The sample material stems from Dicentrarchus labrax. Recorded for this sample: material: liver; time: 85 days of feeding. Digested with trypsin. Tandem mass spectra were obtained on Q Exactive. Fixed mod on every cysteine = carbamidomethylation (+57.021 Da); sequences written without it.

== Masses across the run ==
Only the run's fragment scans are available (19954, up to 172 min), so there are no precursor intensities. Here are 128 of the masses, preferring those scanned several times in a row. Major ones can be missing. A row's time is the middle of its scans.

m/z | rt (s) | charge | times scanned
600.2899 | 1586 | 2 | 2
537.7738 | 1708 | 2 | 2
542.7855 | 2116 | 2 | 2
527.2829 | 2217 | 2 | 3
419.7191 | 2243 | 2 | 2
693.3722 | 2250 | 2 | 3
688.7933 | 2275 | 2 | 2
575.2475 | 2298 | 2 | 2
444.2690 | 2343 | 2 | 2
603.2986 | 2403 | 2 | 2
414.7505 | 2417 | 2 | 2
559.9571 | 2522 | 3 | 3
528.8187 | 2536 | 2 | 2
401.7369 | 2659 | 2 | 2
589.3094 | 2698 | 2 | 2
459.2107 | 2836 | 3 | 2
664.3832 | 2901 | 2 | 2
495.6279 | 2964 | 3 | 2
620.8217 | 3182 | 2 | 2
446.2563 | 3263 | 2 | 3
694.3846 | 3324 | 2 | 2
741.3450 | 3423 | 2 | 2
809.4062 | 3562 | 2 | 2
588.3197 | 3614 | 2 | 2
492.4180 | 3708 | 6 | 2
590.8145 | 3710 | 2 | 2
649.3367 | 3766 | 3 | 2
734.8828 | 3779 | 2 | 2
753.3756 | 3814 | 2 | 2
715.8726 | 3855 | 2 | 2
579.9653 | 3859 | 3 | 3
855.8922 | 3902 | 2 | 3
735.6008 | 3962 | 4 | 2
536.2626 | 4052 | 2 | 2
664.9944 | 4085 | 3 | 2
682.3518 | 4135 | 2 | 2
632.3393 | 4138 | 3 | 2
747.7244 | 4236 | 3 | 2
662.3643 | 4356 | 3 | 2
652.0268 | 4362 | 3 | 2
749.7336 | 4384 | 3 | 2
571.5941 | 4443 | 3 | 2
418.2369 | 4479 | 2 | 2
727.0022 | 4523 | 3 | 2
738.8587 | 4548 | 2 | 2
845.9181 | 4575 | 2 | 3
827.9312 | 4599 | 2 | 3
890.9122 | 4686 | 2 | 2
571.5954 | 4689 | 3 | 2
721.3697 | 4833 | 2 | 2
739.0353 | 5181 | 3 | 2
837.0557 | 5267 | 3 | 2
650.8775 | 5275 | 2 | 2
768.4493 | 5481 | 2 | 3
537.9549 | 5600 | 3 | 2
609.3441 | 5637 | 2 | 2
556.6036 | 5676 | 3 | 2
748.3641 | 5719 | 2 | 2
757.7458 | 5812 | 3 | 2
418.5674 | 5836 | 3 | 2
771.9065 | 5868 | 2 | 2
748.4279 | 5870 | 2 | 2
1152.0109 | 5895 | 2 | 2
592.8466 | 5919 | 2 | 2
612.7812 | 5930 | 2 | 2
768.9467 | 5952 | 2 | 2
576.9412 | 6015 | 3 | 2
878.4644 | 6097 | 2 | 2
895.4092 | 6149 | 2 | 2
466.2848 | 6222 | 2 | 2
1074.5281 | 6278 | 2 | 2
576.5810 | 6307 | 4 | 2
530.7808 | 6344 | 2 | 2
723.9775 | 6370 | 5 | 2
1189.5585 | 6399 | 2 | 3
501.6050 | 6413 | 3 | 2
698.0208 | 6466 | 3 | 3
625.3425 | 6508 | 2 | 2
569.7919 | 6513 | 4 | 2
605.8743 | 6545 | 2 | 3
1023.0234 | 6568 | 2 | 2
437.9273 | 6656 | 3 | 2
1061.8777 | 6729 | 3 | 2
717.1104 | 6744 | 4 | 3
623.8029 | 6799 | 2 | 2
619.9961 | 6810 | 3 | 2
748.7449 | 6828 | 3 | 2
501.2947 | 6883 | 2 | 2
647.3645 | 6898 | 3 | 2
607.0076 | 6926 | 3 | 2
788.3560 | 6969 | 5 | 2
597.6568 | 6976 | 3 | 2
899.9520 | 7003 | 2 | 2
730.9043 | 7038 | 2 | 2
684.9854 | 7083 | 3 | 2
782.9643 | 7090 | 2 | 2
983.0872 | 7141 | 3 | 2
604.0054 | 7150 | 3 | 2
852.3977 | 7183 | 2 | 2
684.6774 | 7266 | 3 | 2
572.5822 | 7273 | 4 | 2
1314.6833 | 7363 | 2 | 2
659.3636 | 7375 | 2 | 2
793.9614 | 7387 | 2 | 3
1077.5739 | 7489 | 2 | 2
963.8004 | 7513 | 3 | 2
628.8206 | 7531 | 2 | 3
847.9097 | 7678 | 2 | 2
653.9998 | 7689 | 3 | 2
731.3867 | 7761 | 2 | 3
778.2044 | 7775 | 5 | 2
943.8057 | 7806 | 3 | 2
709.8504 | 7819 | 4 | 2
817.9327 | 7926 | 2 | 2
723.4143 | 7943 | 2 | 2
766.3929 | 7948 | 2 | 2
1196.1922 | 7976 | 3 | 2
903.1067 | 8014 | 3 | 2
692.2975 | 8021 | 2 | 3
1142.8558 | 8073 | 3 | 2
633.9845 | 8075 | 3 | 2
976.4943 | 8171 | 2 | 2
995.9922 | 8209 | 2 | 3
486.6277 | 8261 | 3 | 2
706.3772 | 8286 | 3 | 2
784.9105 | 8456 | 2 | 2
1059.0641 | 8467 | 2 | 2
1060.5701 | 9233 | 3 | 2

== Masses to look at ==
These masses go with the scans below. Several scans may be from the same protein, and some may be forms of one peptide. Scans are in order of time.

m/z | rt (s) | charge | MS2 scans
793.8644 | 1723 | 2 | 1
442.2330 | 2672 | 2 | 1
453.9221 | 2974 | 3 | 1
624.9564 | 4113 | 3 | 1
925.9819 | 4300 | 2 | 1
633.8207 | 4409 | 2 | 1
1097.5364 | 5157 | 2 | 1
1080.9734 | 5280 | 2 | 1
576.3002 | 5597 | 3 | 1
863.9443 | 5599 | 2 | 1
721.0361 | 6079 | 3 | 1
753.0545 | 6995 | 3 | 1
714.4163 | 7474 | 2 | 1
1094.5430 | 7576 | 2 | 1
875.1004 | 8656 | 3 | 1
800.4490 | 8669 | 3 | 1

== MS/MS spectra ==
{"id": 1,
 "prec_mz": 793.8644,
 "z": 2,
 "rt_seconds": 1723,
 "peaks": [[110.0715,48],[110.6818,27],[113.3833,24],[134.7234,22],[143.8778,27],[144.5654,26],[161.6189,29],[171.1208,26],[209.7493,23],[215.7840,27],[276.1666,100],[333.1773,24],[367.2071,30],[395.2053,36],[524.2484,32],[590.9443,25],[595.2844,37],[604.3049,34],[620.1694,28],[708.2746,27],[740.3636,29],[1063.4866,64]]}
Identified fragments: 276.1666 [y2] | 1063.4866 [y9] | 110.0715 [imm H] | 595.2844 [b6] | 395.2053 [b4] | 604.3049 [y5] | 524.2484 [b5] | 367.2071 [a4]
Proposed peptide: SAVHEALCDNVDTR
Chance of being right: 0.90
Alternatives: none close

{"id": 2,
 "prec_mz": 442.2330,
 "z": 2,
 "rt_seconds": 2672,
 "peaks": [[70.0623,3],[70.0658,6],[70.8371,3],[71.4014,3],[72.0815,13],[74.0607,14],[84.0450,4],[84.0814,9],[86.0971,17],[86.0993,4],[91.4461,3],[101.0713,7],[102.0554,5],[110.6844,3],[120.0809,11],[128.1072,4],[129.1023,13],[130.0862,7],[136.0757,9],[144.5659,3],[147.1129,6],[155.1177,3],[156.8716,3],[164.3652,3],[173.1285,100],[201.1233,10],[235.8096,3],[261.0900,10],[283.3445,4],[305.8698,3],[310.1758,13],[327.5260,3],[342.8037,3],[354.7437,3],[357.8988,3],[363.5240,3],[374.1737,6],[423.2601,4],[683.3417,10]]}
Identified fragments: 173.1285 [a2] | 86.0971 [imm L/I] | 74.0607 [a1] | 72.0815 [imm V] | 129.1023 [y1-18] | 310.1758 [y2] | 201.1233 [b2] | 261.0900 [EM internal] | 683.3417 [y5] | 84.0814 [imm K-17] | 136.0757 [imm Y] | 130.0862 [y1-17] | 147.1129 [y1] | 374.1737 [EML internal] | 102.0554 [imm E] | 84.0450 [imm E-18] | 423.2601 [y3]
Proposed peptide: TVEMLYK
Chance of being right: 0.95
Alternatives: none close

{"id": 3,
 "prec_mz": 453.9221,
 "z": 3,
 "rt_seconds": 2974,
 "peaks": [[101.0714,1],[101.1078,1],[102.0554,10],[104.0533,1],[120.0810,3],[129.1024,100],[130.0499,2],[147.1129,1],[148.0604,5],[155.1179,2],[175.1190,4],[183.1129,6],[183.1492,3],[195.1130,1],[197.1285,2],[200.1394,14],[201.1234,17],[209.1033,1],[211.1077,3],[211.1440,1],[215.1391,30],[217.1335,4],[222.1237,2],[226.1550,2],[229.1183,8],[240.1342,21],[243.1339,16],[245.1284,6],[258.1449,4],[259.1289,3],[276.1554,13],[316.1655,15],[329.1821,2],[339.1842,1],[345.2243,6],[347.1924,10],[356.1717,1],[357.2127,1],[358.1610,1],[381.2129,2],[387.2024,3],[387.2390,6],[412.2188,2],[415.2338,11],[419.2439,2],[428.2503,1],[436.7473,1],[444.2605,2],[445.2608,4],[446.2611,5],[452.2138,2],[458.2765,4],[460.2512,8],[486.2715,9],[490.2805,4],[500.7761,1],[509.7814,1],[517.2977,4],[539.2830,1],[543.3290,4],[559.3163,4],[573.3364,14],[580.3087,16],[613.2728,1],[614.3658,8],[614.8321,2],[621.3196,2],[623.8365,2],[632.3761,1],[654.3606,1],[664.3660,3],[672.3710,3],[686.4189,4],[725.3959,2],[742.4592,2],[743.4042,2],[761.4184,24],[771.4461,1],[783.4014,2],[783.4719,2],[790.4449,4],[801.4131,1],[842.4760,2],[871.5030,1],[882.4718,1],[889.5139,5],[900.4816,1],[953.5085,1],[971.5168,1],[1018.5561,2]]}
Identified fragments: 215.1391 [a2] | 761.4184 [y7] | 243.1339 [b2] | 316.1655 [PFA internal] | 276.1554 [y2] | 415.2338 [PFAV internal] | 102.0554 [imm E] | 347.1924 [y3] | 486.2715 [PFAVA internal] | 614.3658 [PFAVAK internal] | 148.0604 [y1] | 446.2611 [y4] | 889.5139 [y8] | 445.2608 [y8^2] | 517.2977 [y5] | 559.3163 [y10^2] | 258.1449 [y2-18] | 664.3660 [y6] | 120.0810 [imm F] | 259.1289 [y2-17] | 743.4042 [y7-18] | 623.8365 [y11^2] | 614.8321 [y11-18^2] | 130.0499 [y1-18] | 1018.5561 [y9] | 381.2129 [y7^2] | 444.2605 [KPFA internal] | 329.1821 [y3-18] | 428.2503 [y4-18] | 871.5030 [y8-18] | 101.1078 [imm K] | 500.7761 [y9-18^2] | 358.1610 [EVE internal] | 357.2127 [VEK internal] | 509.7814 [y9^2] | 436.7473 [y8-17^2]
Proposed peptide: IEVEKPFAVAKE
Chance of being right: 0.99
Alternatives: none close

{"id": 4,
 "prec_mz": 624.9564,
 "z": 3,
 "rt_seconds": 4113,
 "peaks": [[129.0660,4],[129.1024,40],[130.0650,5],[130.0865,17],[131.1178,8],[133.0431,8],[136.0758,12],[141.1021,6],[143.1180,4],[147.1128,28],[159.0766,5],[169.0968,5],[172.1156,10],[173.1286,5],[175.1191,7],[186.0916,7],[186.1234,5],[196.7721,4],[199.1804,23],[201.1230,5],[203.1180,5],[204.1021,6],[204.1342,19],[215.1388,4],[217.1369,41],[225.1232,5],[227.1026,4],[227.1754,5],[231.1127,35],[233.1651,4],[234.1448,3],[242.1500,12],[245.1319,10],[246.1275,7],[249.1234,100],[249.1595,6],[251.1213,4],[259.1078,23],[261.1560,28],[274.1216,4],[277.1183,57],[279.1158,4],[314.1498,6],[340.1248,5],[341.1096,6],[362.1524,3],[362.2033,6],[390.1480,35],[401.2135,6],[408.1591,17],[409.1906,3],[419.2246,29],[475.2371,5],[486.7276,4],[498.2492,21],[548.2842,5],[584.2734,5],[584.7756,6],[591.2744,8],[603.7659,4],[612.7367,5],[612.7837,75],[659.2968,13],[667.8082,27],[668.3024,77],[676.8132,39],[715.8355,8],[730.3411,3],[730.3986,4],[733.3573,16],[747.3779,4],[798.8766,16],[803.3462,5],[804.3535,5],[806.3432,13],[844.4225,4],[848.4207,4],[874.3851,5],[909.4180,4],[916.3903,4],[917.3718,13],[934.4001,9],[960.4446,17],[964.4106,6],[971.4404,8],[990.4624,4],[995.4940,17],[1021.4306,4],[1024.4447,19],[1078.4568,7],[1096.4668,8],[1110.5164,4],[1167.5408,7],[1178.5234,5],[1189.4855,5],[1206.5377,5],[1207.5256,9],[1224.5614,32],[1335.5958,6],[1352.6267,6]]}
Identified fragments: 249.1234 [a2] | 668.3024 [y14-17^2] | 612.7837 [y13^2] | 277.1183 [b2] | 217.1369 [MI-28 internal] | 129.1024 [y1-18] | 676.8132 [y14^2] | 390.1480 [b3-18] | 1224.5614 [y13] | 419.2246 [y5] | 261.1560 [y3] | 147.1128 [y1] | 667.8082 [y14-18^2] | 259.1078 [b2-18] | 498.2492 [y10^2] | 204.1342 [y2] | 130.0865 [y1-17] | 995.4940 [y10] | 408.1591 [b3] | 733.3573 [y15^2] | 798.8766 [y16^2] | 242.1500 [IQ internal] | 245.1319 [MI internal] | 1207.5256 [y13-17] | 591.2744 [y7] | 1167.5408 [y12] | 362.2033 [y4] | 1335.5958 [y14-17] | 584.7756 [y12^2 13C] | 1352.6267 [y14] | 401.2135 [y5-18] | 186.1234 [y2-18] | 159.0766 [GT internal] | 584.2734 [y12^2] | 848.4207 [y9] | 1110.5164 [y11] | 279.1158 [FM internal] | 747.3779 [y8] | 251.1213 [FM-28 internal] | 730.3411 [y8-17]
Proposed peptide: EFMIQGGDFTRGDGTGGK
Chance of being right: 0.99
Alternatives: none close

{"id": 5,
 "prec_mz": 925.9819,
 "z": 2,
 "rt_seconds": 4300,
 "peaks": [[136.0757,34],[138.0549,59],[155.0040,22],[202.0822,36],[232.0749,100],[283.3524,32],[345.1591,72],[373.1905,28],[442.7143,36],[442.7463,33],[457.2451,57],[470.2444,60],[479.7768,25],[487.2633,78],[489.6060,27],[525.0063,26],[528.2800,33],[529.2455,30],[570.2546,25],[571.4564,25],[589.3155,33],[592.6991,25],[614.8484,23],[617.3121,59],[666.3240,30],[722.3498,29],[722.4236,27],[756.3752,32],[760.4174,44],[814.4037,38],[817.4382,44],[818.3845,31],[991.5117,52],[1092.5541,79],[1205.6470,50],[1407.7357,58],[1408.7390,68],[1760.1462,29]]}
Identified fragments: 232.0749 [b2] | 1092.5541 [y11] | 345.1591 [b3] | 1408.7390 [y14 13C] | 1407.7357 [y14] | 991.5117 [y10] | 1205.6470 [y12] | 817.4382 [y8] | 760.4174 [y7] | 373.1905 [CLV internal]
Proposed peptide: ACLVTTITSSGPSQSTIK
Chance of being right: 0.90
Alternatives: none close

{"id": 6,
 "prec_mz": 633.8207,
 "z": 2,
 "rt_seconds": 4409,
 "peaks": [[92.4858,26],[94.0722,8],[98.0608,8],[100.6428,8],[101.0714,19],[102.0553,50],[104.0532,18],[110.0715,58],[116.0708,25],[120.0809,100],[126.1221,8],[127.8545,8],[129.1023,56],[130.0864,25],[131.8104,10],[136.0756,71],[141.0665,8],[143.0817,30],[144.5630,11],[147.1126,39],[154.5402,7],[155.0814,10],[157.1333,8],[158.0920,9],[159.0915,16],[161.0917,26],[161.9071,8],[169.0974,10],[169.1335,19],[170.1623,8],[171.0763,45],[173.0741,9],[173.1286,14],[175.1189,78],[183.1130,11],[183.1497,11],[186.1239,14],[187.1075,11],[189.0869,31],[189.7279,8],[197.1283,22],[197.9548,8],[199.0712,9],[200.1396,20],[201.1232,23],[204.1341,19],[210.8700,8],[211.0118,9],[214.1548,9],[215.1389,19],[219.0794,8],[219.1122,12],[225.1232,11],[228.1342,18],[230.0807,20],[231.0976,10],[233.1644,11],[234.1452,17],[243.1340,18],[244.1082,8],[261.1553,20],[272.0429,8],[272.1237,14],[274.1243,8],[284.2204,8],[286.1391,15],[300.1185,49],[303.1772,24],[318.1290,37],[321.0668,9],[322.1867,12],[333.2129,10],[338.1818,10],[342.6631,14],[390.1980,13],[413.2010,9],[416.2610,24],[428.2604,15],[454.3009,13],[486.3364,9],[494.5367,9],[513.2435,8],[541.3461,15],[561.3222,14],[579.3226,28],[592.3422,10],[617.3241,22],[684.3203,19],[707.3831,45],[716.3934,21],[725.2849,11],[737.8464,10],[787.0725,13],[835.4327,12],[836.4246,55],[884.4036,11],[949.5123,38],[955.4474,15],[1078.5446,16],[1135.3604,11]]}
Identified fragments: 175.1189 [y1] | 136.0756 [imm Y] | 836.4246 [y6] | 102.0553 [imm E] | 300.1185 [b3-18] | 707.3831 [y5] | 171.0763 [b2-18] | 949.5123 [y7] | 318.1290 [b3] | 189.0869 [b2] | 579.3226 [y4] | 161.0917 [a2] | 416.2610 [y3] | 303.1772 [y2] | 101.0714 [imm Q] | 1078.5446 [y8] | 158.0920 [y1-17] | 413.2010 [b4-18]
Proposed peptide: STELEQYLQR
Chance of being right: 0.99
Alternatives: none close

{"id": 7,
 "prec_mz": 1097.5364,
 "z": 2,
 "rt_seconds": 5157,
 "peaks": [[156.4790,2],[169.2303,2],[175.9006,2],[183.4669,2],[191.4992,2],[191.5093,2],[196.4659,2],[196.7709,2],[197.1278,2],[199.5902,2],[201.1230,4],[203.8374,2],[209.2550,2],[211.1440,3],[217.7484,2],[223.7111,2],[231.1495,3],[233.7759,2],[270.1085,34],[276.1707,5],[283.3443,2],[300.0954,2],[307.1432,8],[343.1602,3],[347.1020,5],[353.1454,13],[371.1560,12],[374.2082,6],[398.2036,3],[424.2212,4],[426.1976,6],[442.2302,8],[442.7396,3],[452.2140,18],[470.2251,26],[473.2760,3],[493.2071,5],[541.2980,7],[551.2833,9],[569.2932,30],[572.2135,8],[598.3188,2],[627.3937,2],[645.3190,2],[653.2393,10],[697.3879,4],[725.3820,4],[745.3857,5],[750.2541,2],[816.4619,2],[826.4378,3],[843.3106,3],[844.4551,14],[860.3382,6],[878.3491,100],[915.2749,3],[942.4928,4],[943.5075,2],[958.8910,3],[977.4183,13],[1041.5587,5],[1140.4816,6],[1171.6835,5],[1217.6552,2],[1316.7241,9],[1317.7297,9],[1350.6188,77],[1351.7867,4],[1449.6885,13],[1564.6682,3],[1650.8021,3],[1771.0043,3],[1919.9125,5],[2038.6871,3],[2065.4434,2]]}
Identified fragments: 878.3491 [y7] | 1350.6188 [y11] | 270.1085 [PGD internal] | 569.2932 [PGDTVV internal] | 470.2251 [PGDTV internal] | 844.4551 [b8] | 1449.6885 [y12] | 977.4183 [y8] | 371.1560 [PGDT internal] | 653.2393 [y5] | 1317.7297 [b12 13C] | 1316.7241 [b12] | 572.2135 [PQCGE internal] | 307.1432 [y2] | 1140.4816 [y9] | 374.2082 [PLY internal] | 860.3382 [y7-18] | 745.3857 [b7] | 276.1707 [b2] | 493.2071 [y4] | 347.1020 [CGE internal] | 201.1230 [TV internal] | 473.2760 [VPLY internal] | 398.2036 [KPGD internal] | 826.4378 [b8-18] | 211.1440 [PL internal] | 816.4619 [a8] | 197.1278 [VP internal] | 1217.6552 [b11]
Proposed peptide: FKPGDTVVPLYVPQCGECK
Chance of being right: 0.99
Alternatives: none close

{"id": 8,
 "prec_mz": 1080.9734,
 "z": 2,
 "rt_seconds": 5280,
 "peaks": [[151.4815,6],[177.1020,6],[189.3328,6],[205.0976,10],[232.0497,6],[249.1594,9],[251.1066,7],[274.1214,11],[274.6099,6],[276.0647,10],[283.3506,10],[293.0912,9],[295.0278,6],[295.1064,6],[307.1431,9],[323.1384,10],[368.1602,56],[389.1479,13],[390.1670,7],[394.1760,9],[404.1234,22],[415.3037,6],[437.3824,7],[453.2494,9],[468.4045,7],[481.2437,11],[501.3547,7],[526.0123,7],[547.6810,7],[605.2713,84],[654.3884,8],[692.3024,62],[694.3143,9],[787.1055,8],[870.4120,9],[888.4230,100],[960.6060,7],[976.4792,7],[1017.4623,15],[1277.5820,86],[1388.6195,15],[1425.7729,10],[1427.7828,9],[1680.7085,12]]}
Identified fragments: 888.4230 [y8] | 1277.5820 [y11] | 605.2713 [y5] | 692.3024 [y6] | 368.1602 [b3] | 404.1234 [CDQ internal] | 1388.6195 [y12-17] | 1017.4623 [y9] | 389.1479 [ICD internal] | 1680.7085 [y14] | 481.2437 [b4] | 274.1214 [IC internal] | 205.0976 [b2] | 276.0647 [CD internal] | 394.1760 [y3] | 453.2494 [a4] | 694.3143 [y12-18^2] | 307.1431 [y2] | 870.4120 [y8-18] | 390.1670 [PYE internal] | 177.1020 [a2]
Proposed peptide: GFYICDQPYEPVSPNSCK
Chance of being right: 0.99
Alternatives: none close

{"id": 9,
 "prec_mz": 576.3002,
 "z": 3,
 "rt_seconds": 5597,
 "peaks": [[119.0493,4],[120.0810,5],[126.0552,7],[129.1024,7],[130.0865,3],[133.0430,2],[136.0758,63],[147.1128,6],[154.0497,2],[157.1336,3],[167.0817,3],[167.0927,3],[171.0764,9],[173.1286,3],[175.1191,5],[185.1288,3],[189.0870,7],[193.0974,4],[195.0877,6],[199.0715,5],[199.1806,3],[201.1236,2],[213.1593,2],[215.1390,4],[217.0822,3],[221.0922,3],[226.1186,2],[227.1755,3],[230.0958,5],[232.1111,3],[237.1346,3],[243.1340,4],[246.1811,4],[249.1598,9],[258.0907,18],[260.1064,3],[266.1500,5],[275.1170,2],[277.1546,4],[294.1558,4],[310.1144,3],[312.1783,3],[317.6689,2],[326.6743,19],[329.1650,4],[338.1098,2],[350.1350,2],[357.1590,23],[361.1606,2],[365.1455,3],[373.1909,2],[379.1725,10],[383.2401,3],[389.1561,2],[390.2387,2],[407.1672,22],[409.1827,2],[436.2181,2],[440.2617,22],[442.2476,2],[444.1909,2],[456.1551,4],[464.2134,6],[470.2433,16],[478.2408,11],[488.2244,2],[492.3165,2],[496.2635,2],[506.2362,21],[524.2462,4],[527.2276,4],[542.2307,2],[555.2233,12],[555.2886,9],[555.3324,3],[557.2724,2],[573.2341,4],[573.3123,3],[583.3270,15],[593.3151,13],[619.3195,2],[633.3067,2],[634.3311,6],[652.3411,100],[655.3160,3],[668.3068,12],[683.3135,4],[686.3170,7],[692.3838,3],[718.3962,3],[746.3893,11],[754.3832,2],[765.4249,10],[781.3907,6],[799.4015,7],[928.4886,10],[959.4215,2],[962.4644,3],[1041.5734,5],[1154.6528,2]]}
Identified fragments: 652.3411 [y6] | 136.0758 [imm Y] | 357.1590 [PCV internal] | 440.2617 [y4] | 407.1672 [PDGH internal] | 506.2362 [PDGHV internal] | 326.6743 [y6^2] | 258.0907 [PC internal] | 470.2433 [PCVL internal] | 583.3270 [PCVLL internal] | 668.3068 [b6-18] | 555.2233 [b5-18] | 746.3893 [PCVLLY internal] | 928.4886 [y8] | 765.4249 [y7] | 249.1598 [LY-28 internal] | 555.2886 [y5] | 799.4015 [b7] | 129.1024 [y1-18] | 686.3170 [b6] | 189.0870 [a2] | 781.3907 [b7-18] | 147.1128 [y1] | 195.0877 [GH internal] | 634.3311 [y6-18] | 199.0715 [b2-18] | 230.0958 [PC-28 internal] | 1041.5734 [y9] | 277.1546 [LY internal] | 294.1558 [GHV internal] | 573.2341 [b5] | 246.1811 [y2] | 456.1551 [b4-18] | 310.1144 [DGH internal] | 260.1064 [CV internal] | 962.4644 [b8] | 199.1806 [LL-28 internal] | 227.1755 [LL internal] | 217.0822 [b2] | 237.1346 [HV internal] | 130.0865 [y1-17] | 383.2401 [y3] | 167.0927 [GH-28 internal] | 232.1111 [CV-28 internal] | 1154.6528 [y10] | 390.2387 [LLY internal] | 213.1593 [VL internal] | 317.6689 [y6-18^2] | 133.0430 [imm C(cam)] | 444.1909 [SPCV internal] | 373.1909 [CVL internal] | 409.1827 [DGHV internal]
Proposed peptide: ESPCVLLYIPDGHVK
Chance of being right: 0.99
Alternatives: none close

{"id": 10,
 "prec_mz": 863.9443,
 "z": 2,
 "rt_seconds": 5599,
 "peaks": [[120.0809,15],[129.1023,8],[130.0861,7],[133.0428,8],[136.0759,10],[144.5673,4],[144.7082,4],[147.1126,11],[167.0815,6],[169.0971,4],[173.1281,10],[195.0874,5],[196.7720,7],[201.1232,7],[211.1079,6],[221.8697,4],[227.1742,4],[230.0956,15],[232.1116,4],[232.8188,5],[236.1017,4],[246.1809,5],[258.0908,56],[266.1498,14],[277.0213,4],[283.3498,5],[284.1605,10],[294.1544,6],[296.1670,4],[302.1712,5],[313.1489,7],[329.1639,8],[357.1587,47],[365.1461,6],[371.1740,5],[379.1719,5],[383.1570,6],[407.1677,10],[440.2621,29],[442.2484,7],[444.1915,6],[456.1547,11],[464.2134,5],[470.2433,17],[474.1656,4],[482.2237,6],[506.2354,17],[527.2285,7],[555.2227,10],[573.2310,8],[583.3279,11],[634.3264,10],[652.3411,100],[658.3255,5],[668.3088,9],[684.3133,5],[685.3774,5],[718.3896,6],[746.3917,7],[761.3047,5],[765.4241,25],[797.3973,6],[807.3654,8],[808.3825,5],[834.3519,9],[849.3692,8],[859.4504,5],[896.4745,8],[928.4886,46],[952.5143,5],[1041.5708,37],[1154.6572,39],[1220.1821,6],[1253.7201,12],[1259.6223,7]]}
Same neutral mass as scan 9, at another charge and at about the same time. Recurring here: scan 9's y1, y2, y4, y6, y7, y8, y9 and y10.
Identified fragments: 652.3411 [y6] | 258.0908 [PC internal] | 357.1587 [PCV internal] | 928.4886 [y8] | 1154.6572 [y10] | 1041.5708 [y9] | 440.2621 [y4] | 765.4241 [y7] | 506.2354 [PDGHV internal] | 470.2433 [PCVL internal] | 230.0956 [PC-28 internal] | 1253.7201 [y11] | 456.1547 [b4-18] | 583.3279 [PCVLL internal] | 147.1126 [y1] | 407.1677 [PDGH internal] | 634.3264 [y6-18] | 555.2227 [b5-18] | 136.0759 [imm Y] | 668.3088 [b6-18] | 573.2310 [b5] | 133.0428 [imm C(cam)] | 129.1023 [y1-18] | 130.0861 [y1-17] | 746.3917 [PCVLLY internal] | 294.1544 [GHV internal] | 444.1915 [SPCV internal] | 246.1809 [y2] | 195.0874 [GH internal] | 474.1656 [b4] | 227.1742 [LL internal]
Proposed peptide: ESPCVLLYIPDGHVK
Chance of being right: 0.99
Alternatives: none close

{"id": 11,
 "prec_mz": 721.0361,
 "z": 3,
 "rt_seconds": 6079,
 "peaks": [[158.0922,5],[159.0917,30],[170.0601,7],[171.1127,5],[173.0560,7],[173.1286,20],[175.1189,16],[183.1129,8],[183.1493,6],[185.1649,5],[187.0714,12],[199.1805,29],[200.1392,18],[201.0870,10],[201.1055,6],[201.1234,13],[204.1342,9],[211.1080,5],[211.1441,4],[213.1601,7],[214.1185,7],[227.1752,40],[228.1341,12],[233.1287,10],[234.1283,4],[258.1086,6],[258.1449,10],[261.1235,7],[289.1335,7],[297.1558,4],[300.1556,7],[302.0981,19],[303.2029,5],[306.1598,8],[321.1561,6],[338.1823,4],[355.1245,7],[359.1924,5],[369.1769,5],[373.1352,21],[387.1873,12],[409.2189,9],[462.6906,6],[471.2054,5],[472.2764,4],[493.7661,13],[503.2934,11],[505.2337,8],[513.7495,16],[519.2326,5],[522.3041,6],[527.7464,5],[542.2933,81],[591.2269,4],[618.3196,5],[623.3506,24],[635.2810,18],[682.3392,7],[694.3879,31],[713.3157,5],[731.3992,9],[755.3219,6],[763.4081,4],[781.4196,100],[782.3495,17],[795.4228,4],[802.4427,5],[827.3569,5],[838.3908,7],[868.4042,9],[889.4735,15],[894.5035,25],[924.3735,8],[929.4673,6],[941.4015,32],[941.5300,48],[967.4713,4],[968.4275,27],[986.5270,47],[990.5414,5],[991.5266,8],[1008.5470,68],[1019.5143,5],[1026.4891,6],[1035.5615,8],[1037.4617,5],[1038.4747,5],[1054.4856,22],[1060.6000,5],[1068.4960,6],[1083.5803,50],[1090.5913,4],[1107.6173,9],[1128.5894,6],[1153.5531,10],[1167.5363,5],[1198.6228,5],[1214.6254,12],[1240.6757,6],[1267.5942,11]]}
Identified fragments: 781.4196 [y7] | 1008.5470 [y9] | 941.4015 [b8] | 694.3879 [y6] | 159.0917 [imm W] | 894.5035 [y8] | 623.3506 [y5] | 1054.4856 [b9] | 175.1189 [y1] | 1267.5942 [b11] | 1153.5531 [b10] | 1107.6173 [y10] | 409.2189 [y3] | 306.1598 [a2] | 991.5266 [y9-17] | 924.3735 [b8-17] | 522.3041 [y4] | 462.6906 [b8-17^2] | 1026.4891 [a9] | 321.1561 [y2-17] | 527.7464 [b9^2] | 713.3157 [b5] | 827.3569 [b7] | 471.2054 [b8^2] | 990.5414 [y9-18] | 1037.4617 [b9-17] | 519.2326 [b9-17^2] | 158.0922 [y1-17] | 763.4081 [y7-18] | 1090.5913 [y10-17] | 338.1823 [y2]
Proposed peptide: WFQNHGGNIVNISATLAYR
Chance of being right: 0.99
Alternatives: none close
Further peaks fit a co-eluting peptide: IIMPPSALDQLSR (2+, m/z 720.90): 227.1752 [b2] | 503.2934 [y4] | 618.3196 [y5] | 731.3992 [y6] | 802.4427 [y7] | 889.4735 [y8] | 986.5270 [y9] | 1083.5803 [y10] | 1214.6254 [y11]

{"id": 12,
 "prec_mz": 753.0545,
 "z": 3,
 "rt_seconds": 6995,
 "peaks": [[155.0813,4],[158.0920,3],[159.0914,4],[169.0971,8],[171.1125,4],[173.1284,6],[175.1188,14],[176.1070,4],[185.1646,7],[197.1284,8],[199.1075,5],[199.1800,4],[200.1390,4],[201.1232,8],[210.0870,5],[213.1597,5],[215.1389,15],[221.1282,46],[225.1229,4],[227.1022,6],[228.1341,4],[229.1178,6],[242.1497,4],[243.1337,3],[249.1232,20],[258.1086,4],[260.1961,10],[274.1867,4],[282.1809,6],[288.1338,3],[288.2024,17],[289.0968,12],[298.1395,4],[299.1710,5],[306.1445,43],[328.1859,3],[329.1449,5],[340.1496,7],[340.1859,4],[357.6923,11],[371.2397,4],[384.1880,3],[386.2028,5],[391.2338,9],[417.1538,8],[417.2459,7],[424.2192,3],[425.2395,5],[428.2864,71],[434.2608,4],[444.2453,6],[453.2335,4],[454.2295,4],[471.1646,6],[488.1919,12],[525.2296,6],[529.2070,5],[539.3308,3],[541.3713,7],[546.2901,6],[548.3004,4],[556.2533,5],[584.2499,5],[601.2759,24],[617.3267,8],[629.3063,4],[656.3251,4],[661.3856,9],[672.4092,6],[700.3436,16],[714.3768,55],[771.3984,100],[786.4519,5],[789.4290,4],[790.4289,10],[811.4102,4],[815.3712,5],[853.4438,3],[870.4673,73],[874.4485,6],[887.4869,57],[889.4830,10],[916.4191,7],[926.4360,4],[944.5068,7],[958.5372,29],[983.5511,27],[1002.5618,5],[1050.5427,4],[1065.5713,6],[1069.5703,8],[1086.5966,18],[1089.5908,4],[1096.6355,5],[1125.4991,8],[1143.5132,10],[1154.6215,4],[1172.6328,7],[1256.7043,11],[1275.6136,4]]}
Identified fragments: 771.3984 [y7] | 870.4673 [y8] | 714.3768 [y6] | 983.5511 [y9] | 601.2759 [b6] | 288.2024 [y2] | 700.3436 [b7] | 175.1188 [y1] | 289.0968 [b3] | 488.1919 [b5] | 357.6923 [y6^2] | 1143.5132 [b12-18] | 617.3267 [y5] | 417.1538 [b4] | 417.2459 [y3] | 916.4191 [b9] | 546.2901 [y4] | 471.1646 [b5-17] | 815.3712 [b8] | 386.2028 [y7^2] | 1096.6355 [y10] | 584.2499 [b6-17] | 298.1395 [PAE internal] | 853.4438 [y8-17] | 158.0920 [y1-17] | 328.1859 [IVD internal]
Proposed peptide: AGCQAIVDTGTSLIVGPAEEIR
Chance of being right: 0.99
Alternatives: none close
Further peaks fit a co-eluting peptide: TFGLQATNMLPALK (2+, m/z 752.91): 249.1232 [b2] | 260.1961 [y2] | 306.1445 [b3] | 428.2864 [y4] | 541.3713 [y5] | 672.4092 [y6] | 786.4519 [y7] | 958.5372 [y9] | 1086.5966 [y10] | 1256.7043 [y12]

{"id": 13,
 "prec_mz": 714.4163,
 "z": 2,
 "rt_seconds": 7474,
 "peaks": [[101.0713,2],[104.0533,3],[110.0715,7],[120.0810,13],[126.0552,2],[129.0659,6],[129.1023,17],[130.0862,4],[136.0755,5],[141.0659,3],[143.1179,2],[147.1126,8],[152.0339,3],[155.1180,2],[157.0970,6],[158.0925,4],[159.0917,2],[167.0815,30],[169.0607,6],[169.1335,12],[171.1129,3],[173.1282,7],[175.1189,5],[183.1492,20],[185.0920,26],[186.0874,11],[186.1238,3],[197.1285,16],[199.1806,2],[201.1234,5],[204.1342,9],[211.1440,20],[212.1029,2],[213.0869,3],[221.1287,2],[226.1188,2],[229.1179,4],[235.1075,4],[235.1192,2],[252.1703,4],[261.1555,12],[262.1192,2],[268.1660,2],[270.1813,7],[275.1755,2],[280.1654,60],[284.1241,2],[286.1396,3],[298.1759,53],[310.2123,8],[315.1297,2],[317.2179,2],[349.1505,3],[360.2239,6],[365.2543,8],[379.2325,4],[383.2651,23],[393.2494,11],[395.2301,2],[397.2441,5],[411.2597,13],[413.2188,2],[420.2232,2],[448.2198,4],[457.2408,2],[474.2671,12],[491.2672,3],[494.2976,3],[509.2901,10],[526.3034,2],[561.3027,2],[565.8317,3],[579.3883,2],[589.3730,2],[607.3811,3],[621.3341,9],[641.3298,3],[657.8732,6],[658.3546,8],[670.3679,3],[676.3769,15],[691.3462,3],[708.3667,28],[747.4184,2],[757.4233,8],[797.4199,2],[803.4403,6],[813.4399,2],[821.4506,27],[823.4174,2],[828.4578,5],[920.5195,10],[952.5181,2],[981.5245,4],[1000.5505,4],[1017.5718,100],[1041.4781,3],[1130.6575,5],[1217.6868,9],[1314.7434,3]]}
Identified fragments: 1017.5718 [y10] | 280.1654 [b3-18] | 298.1759 [b3] | 167.0815 [PS-18 internal] | 708.3667 [y7] | 821.4506 [y8] | 185.0920 [PS internal] | 383.2651 [a4] | 211.1440 [b2] | 183.1492 [a2] | 129.1023 [y1-18] | 197.1285 [PV internal] | 411.2597 [b4] | 120.0810 [imm F] | 474.2671 [y5] | 169.1335 [PV-28 internal] | 261.1555 [y3] | 393.2494 [b4-18] | 509.2901 [y10^2] | 920.5195 [y9] | 1217.6868 [y12] | 204.1342 [y2] | 621.3341 [y6] | 658.3546 [PVISFN internal] | 147.1126 [y1] | 310.2123 [LPV internal] | 173.1282 [SL-28 internal] | 270.1813 [a3] | 360.2239 [y4] | 657.8732 [y13^2] | 803.4403 [y8-18] | 157.0970 [VG internal] | 201.1234 [SL internal] | 1130.6575 [y11] | 397.2441 [SLPV internal] | 235.1075 [SF internal] | 448.2198 [SFNV internal] | 130.0862 [y1-17] | 1000.5505 [y10-17] | 186.1238 [y2-18] | 565.8317 [y11^2] | 607.3811 [b6] | 1314.7434 [y13] | 349.1505 [SFN internal] | 494.2976 [PSLPV internal] | 691.3462 [y7-17] | 579.3883 [a6] | 457.2408 [y5-17] | 395.2301 [PSLP internal] | 262.1192 [FN internal] | 589.3730 [b6-18]
Proposed peptide: IPSLPVISFNVGGK
Chance of being right: 0.99
Alternatives: none close

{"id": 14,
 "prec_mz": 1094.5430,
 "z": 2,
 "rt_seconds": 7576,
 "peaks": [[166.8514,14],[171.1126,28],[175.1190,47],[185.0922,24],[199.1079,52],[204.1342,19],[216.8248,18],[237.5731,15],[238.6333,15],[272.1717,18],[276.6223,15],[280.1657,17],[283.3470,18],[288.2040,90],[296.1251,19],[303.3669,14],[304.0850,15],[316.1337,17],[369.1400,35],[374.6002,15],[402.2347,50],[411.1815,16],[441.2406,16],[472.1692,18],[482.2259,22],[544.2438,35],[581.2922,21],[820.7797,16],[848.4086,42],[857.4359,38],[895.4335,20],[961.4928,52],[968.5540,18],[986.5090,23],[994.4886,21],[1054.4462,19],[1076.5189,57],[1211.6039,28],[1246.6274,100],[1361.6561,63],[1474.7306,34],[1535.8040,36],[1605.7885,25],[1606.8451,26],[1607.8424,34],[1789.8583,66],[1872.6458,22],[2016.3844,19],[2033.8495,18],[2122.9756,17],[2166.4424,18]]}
Identified fragments: 1246.6274 [y11] | 288.2040 [y2] | 1789.8583 [y16] | 1361.6561 [y12] | 1076.5189 [y9] | 961.4928 [y8] | 199.1079 [PT internal] | 175.1190 [y1] | 848.4086 [y7] | 544.2438 [PSMLD internal] | 1474.7306 [y13] | 171.1126 [GL internal] | 1605.7885 [y14] | 185.0922 [SP internal] | 994.4886 [y18^2] | 895.4335 [y16^2] | 316.1337 [PSM internal] | 280.1657 [b3-18]
Proposed peptide: LSPTPSMLDGLDLNTETDLR
Chance of being right: 0.99
Alternatives: none close

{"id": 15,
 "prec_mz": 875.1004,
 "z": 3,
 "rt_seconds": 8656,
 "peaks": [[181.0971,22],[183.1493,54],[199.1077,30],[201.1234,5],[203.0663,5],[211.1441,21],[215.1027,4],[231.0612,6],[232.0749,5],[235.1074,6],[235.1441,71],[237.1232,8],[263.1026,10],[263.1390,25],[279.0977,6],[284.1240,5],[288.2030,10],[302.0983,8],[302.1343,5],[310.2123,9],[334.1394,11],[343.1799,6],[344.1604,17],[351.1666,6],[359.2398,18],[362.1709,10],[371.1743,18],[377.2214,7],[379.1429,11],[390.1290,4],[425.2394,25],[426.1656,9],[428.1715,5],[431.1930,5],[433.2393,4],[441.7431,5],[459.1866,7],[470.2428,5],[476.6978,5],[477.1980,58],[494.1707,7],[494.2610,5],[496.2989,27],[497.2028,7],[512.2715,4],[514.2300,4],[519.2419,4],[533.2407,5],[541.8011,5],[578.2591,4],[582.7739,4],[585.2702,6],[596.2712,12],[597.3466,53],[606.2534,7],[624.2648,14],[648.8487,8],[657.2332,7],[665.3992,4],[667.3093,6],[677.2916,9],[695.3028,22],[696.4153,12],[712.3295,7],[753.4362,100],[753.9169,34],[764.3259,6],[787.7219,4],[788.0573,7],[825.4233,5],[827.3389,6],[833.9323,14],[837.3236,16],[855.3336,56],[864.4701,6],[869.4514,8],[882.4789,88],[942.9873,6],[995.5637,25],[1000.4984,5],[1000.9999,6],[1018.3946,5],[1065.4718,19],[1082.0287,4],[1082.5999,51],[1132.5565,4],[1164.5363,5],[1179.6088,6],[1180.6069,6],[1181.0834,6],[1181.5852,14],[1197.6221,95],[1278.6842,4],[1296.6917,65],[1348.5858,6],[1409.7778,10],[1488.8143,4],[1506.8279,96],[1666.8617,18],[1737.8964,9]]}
Identified fragments: 753.4362 [y7] | 1506.8279 [y14] | 1197.6221 [y11] | 882.4789 [y8] | 235.1441 [a2] | 1296.6917 [y12] | 477.1980 [PTYD internal] | 183.1493 [PI-28 internal] | 597.3466 [y5] | 1082.5999 [y10] | 753.9169 [y14^2] | 199.1077 [PT internal] | 496.2989 [y4] | 995.5637 [y9] | 263.1390 [b2] | 425.2394 [PIVD internal] | 695.3028 [PTYDFA internal] | 181.0971 [PT-18 internal] | 211.1441 [PI internal] | 1666.8617 [y15] | 371.1743 [CPI internal] | 359.2398 [y3] | 344.1604 [YPT-18 internal] | 624.2648 [PTYDF internal] | 833.9323 [y15^2] | 1181.5852 [y21^2 13C] | 696.4153 [y6] | 334.1394 [DFA internal] | 379.1429 [FAC internal] | 263.1026 [DF internal] | 288.2030 [y2] | 362.1709 [YPT internal] | 1409.7778 [y13] | 310.2123 [PIV internal] | 426.1656 [YDF internal] | 1737.8964 [y16] | 648.8487 [y12^2] | 869.4514 [y16^2] | 377.2214 [y7^2] | 497.2028 [YDFA internal] | 494.1707 [DFAC internal] | 788.0573 [y21^3 13C] | 279.0977 [YD internal] | 1181.0834 [y21^2] | 1180.6069 [y11-18 13C] | 1000.9999 [y18^2 13C] | 864.4701 [y8-18] | 1179.6088 [y11-18] | 942.9873 [y17^2] | 235.1074 [DF-28 internal] | 232.0749 [AC internal] | 470.2428 [CPIV internal] | 284.1240 [VDS-18 internal] | 302.1343 [VDS internal] | 441.7431 [y8^2] | 825.4233 [y15-17^2] | 203.0663 [DS internal] | 201.1234 [SL internal] | 541.8011 [y10^2] | 1000.4984 [y18^2] | 1082.0287 [y19^2] | 1278.6842 [y12-18] | 512.2715 [PIVDS internal] | 787.7219 [y21^3] | 1488.8143 [y14-18] | 215.1027 [VD internal] | 1132.5565 [y20^2]
Proposed peptide: VYPTYDFACPIVDSLEGVTHALR
Chance of being right: 0.99
Alternatives: none close

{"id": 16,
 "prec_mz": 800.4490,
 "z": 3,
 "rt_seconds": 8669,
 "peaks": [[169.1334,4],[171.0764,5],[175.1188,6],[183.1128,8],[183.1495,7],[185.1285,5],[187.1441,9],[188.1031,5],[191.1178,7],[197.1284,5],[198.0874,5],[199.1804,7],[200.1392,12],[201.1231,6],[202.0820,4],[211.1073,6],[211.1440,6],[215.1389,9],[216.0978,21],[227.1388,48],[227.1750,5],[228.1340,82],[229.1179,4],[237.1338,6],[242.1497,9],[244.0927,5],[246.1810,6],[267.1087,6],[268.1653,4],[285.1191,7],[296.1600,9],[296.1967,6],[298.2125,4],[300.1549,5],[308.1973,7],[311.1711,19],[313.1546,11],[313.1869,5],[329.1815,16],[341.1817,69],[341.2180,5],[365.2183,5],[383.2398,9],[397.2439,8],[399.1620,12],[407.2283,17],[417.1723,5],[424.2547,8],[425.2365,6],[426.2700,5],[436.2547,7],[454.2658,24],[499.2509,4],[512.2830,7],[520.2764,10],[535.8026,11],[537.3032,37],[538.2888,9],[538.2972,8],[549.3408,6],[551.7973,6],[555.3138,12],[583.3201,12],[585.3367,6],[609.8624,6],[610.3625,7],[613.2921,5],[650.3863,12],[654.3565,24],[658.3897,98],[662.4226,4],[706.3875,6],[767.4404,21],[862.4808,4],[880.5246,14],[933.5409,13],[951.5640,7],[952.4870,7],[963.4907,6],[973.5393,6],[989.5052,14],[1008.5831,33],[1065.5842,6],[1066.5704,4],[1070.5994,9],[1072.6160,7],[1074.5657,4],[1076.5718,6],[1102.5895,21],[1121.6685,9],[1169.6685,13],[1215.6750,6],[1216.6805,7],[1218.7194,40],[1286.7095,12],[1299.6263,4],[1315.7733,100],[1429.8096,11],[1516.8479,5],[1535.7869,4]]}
Identified fragments: 1315.7733 [y13] | 658.3897 [y13^2] | 228.1340 [LN internal] | 341.1817 [b3] | 227.1388 [b2] | 1218.7194 [y12] | 537.3032 [b5-18] | 1008.5831 [y10] | 654.3565 [y6] | 454.2658 [b4] | 216.0978 [NT internal] | 767.4404 [y7] | 311.1711 [NLT-18 internal] | 329.1815 [NLT internal] | 880.5246 [y8] | 555.3138 [b5] | 200.1392 [LN-28 internal] | 650.3863 [b6-18] | 583.3201 [y5] | 1429.8096 [y14] | 242.1497 [LGA internal] | 187.1441 [LT-28 internal] | 215.1389 [LT internal] | 383.2398 [y3] | 538.2888 [b5-17] | 1121.6685 [y11] | 436.2547 [b4-18] | 951.5640 [y9] | 610.3625 [y12^2 13C] | 183.1495 [PL-28 internal] | 199.1804 [LL-28 internal] | 512.2830 [y4] | 308.1973 [PPL internal] | 267.1087 [EH internal] | 237.1338 [HV internal] | 609.8624 [y12^2] | 211.1440 [PL internal] | 549.3408 [PPLGAL internal] | 973.5393 [y19^2] | 246.1810 [y2] | 188.1031 [NT-28 internal] | 1516.8479 [y15] | 197.1284 [LT-18 internal] | 313.1869 [a3] | 365.2183 [PPLG internal] | 341.2180 [LNL internal] | 426.2700 [a4] | 417.1723 [NTSN internal] | 185.1285 [AL internal] | 198.0874 [NT-18 internal] | 227.1750 [LL internal] | 202.0820 [SN internal] | 268.1653 [PLG internal] | 298.2125 [ALL internal]
Proposed peptide: [+42.0106]-ALNLTINTSNPPLGALLAAEHVK
Chance of being right: 0.99
Alternatives: none close

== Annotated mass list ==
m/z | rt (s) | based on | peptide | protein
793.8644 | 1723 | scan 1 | SAVHEALCDNVDTR | cars1
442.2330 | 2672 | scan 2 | TVEMLYK | slc25a3a
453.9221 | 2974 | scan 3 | IEVEKPFAVAKE | ppib
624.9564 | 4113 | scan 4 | EFMIQGGDFTRGDGTGGK | ppib
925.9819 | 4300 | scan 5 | ACLVTTITSSGPSQSTIK | wdr11
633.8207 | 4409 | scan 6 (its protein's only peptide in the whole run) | STELEQYLQR | Switch-associated protein 70 (A0A8C4GS12) (rests on one peptide)
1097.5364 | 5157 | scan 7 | FKPGDTVVPLYVPQCGECK | S-(hydroxymethyl)glutathione dehydrogenase (A0A8C4IBH8)
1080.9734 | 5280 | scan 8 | GFYICDQPYEPVSPNSCK | eprs1
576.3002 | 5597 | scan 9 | ESPCVLLYIPDGHVK | eprs1
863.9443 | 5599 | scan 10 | ESPCVLLYIPDGHVK | eprs1
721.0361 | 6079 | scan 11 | WFQNHGGNIVNISATLAYR | decr2
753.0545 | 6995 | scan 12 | AGCQAIVDTGTSLIVGPAEEIR | napsa
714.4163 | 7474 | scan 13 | IPSLPVISFNVGGK | napsa
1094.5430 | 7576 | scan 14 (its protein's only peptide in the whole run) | LSPTPSMLDGLDLNTETDLR | ccnl1a (rests on one peptide)
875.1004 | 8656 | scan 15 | VYPTYDFACPIVDSLEGVTHALR | eprs1
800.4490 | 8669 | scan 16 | [+42.0106]-ALNLTINTSNPPLGALLAAEHVK | eprs1

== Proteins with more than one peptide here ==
- Scans 3 and 4: 2 peptides of Peptidyl-prolyl cis-trans isomerase (ppib, A0A8P4KK39). These scans cover residues 99-116 and 205-216 of its 216 residues.
- Scans 8, 9, 10, 15 and 16: 4 peptides of Bifunctional glutamate/proline--tRNA ligase (eprs1, A0A8C4NRT5). These scans cover residues 2-24, 371-393 and 681-713 of its 1687 residues.
- Scans 12 and 13: 2 peptides of Peptidase A1 domain-containing protein (napsa, A0A8C4DUY8). These scans cover residues 275-296 and 319-332 of its 397 residues.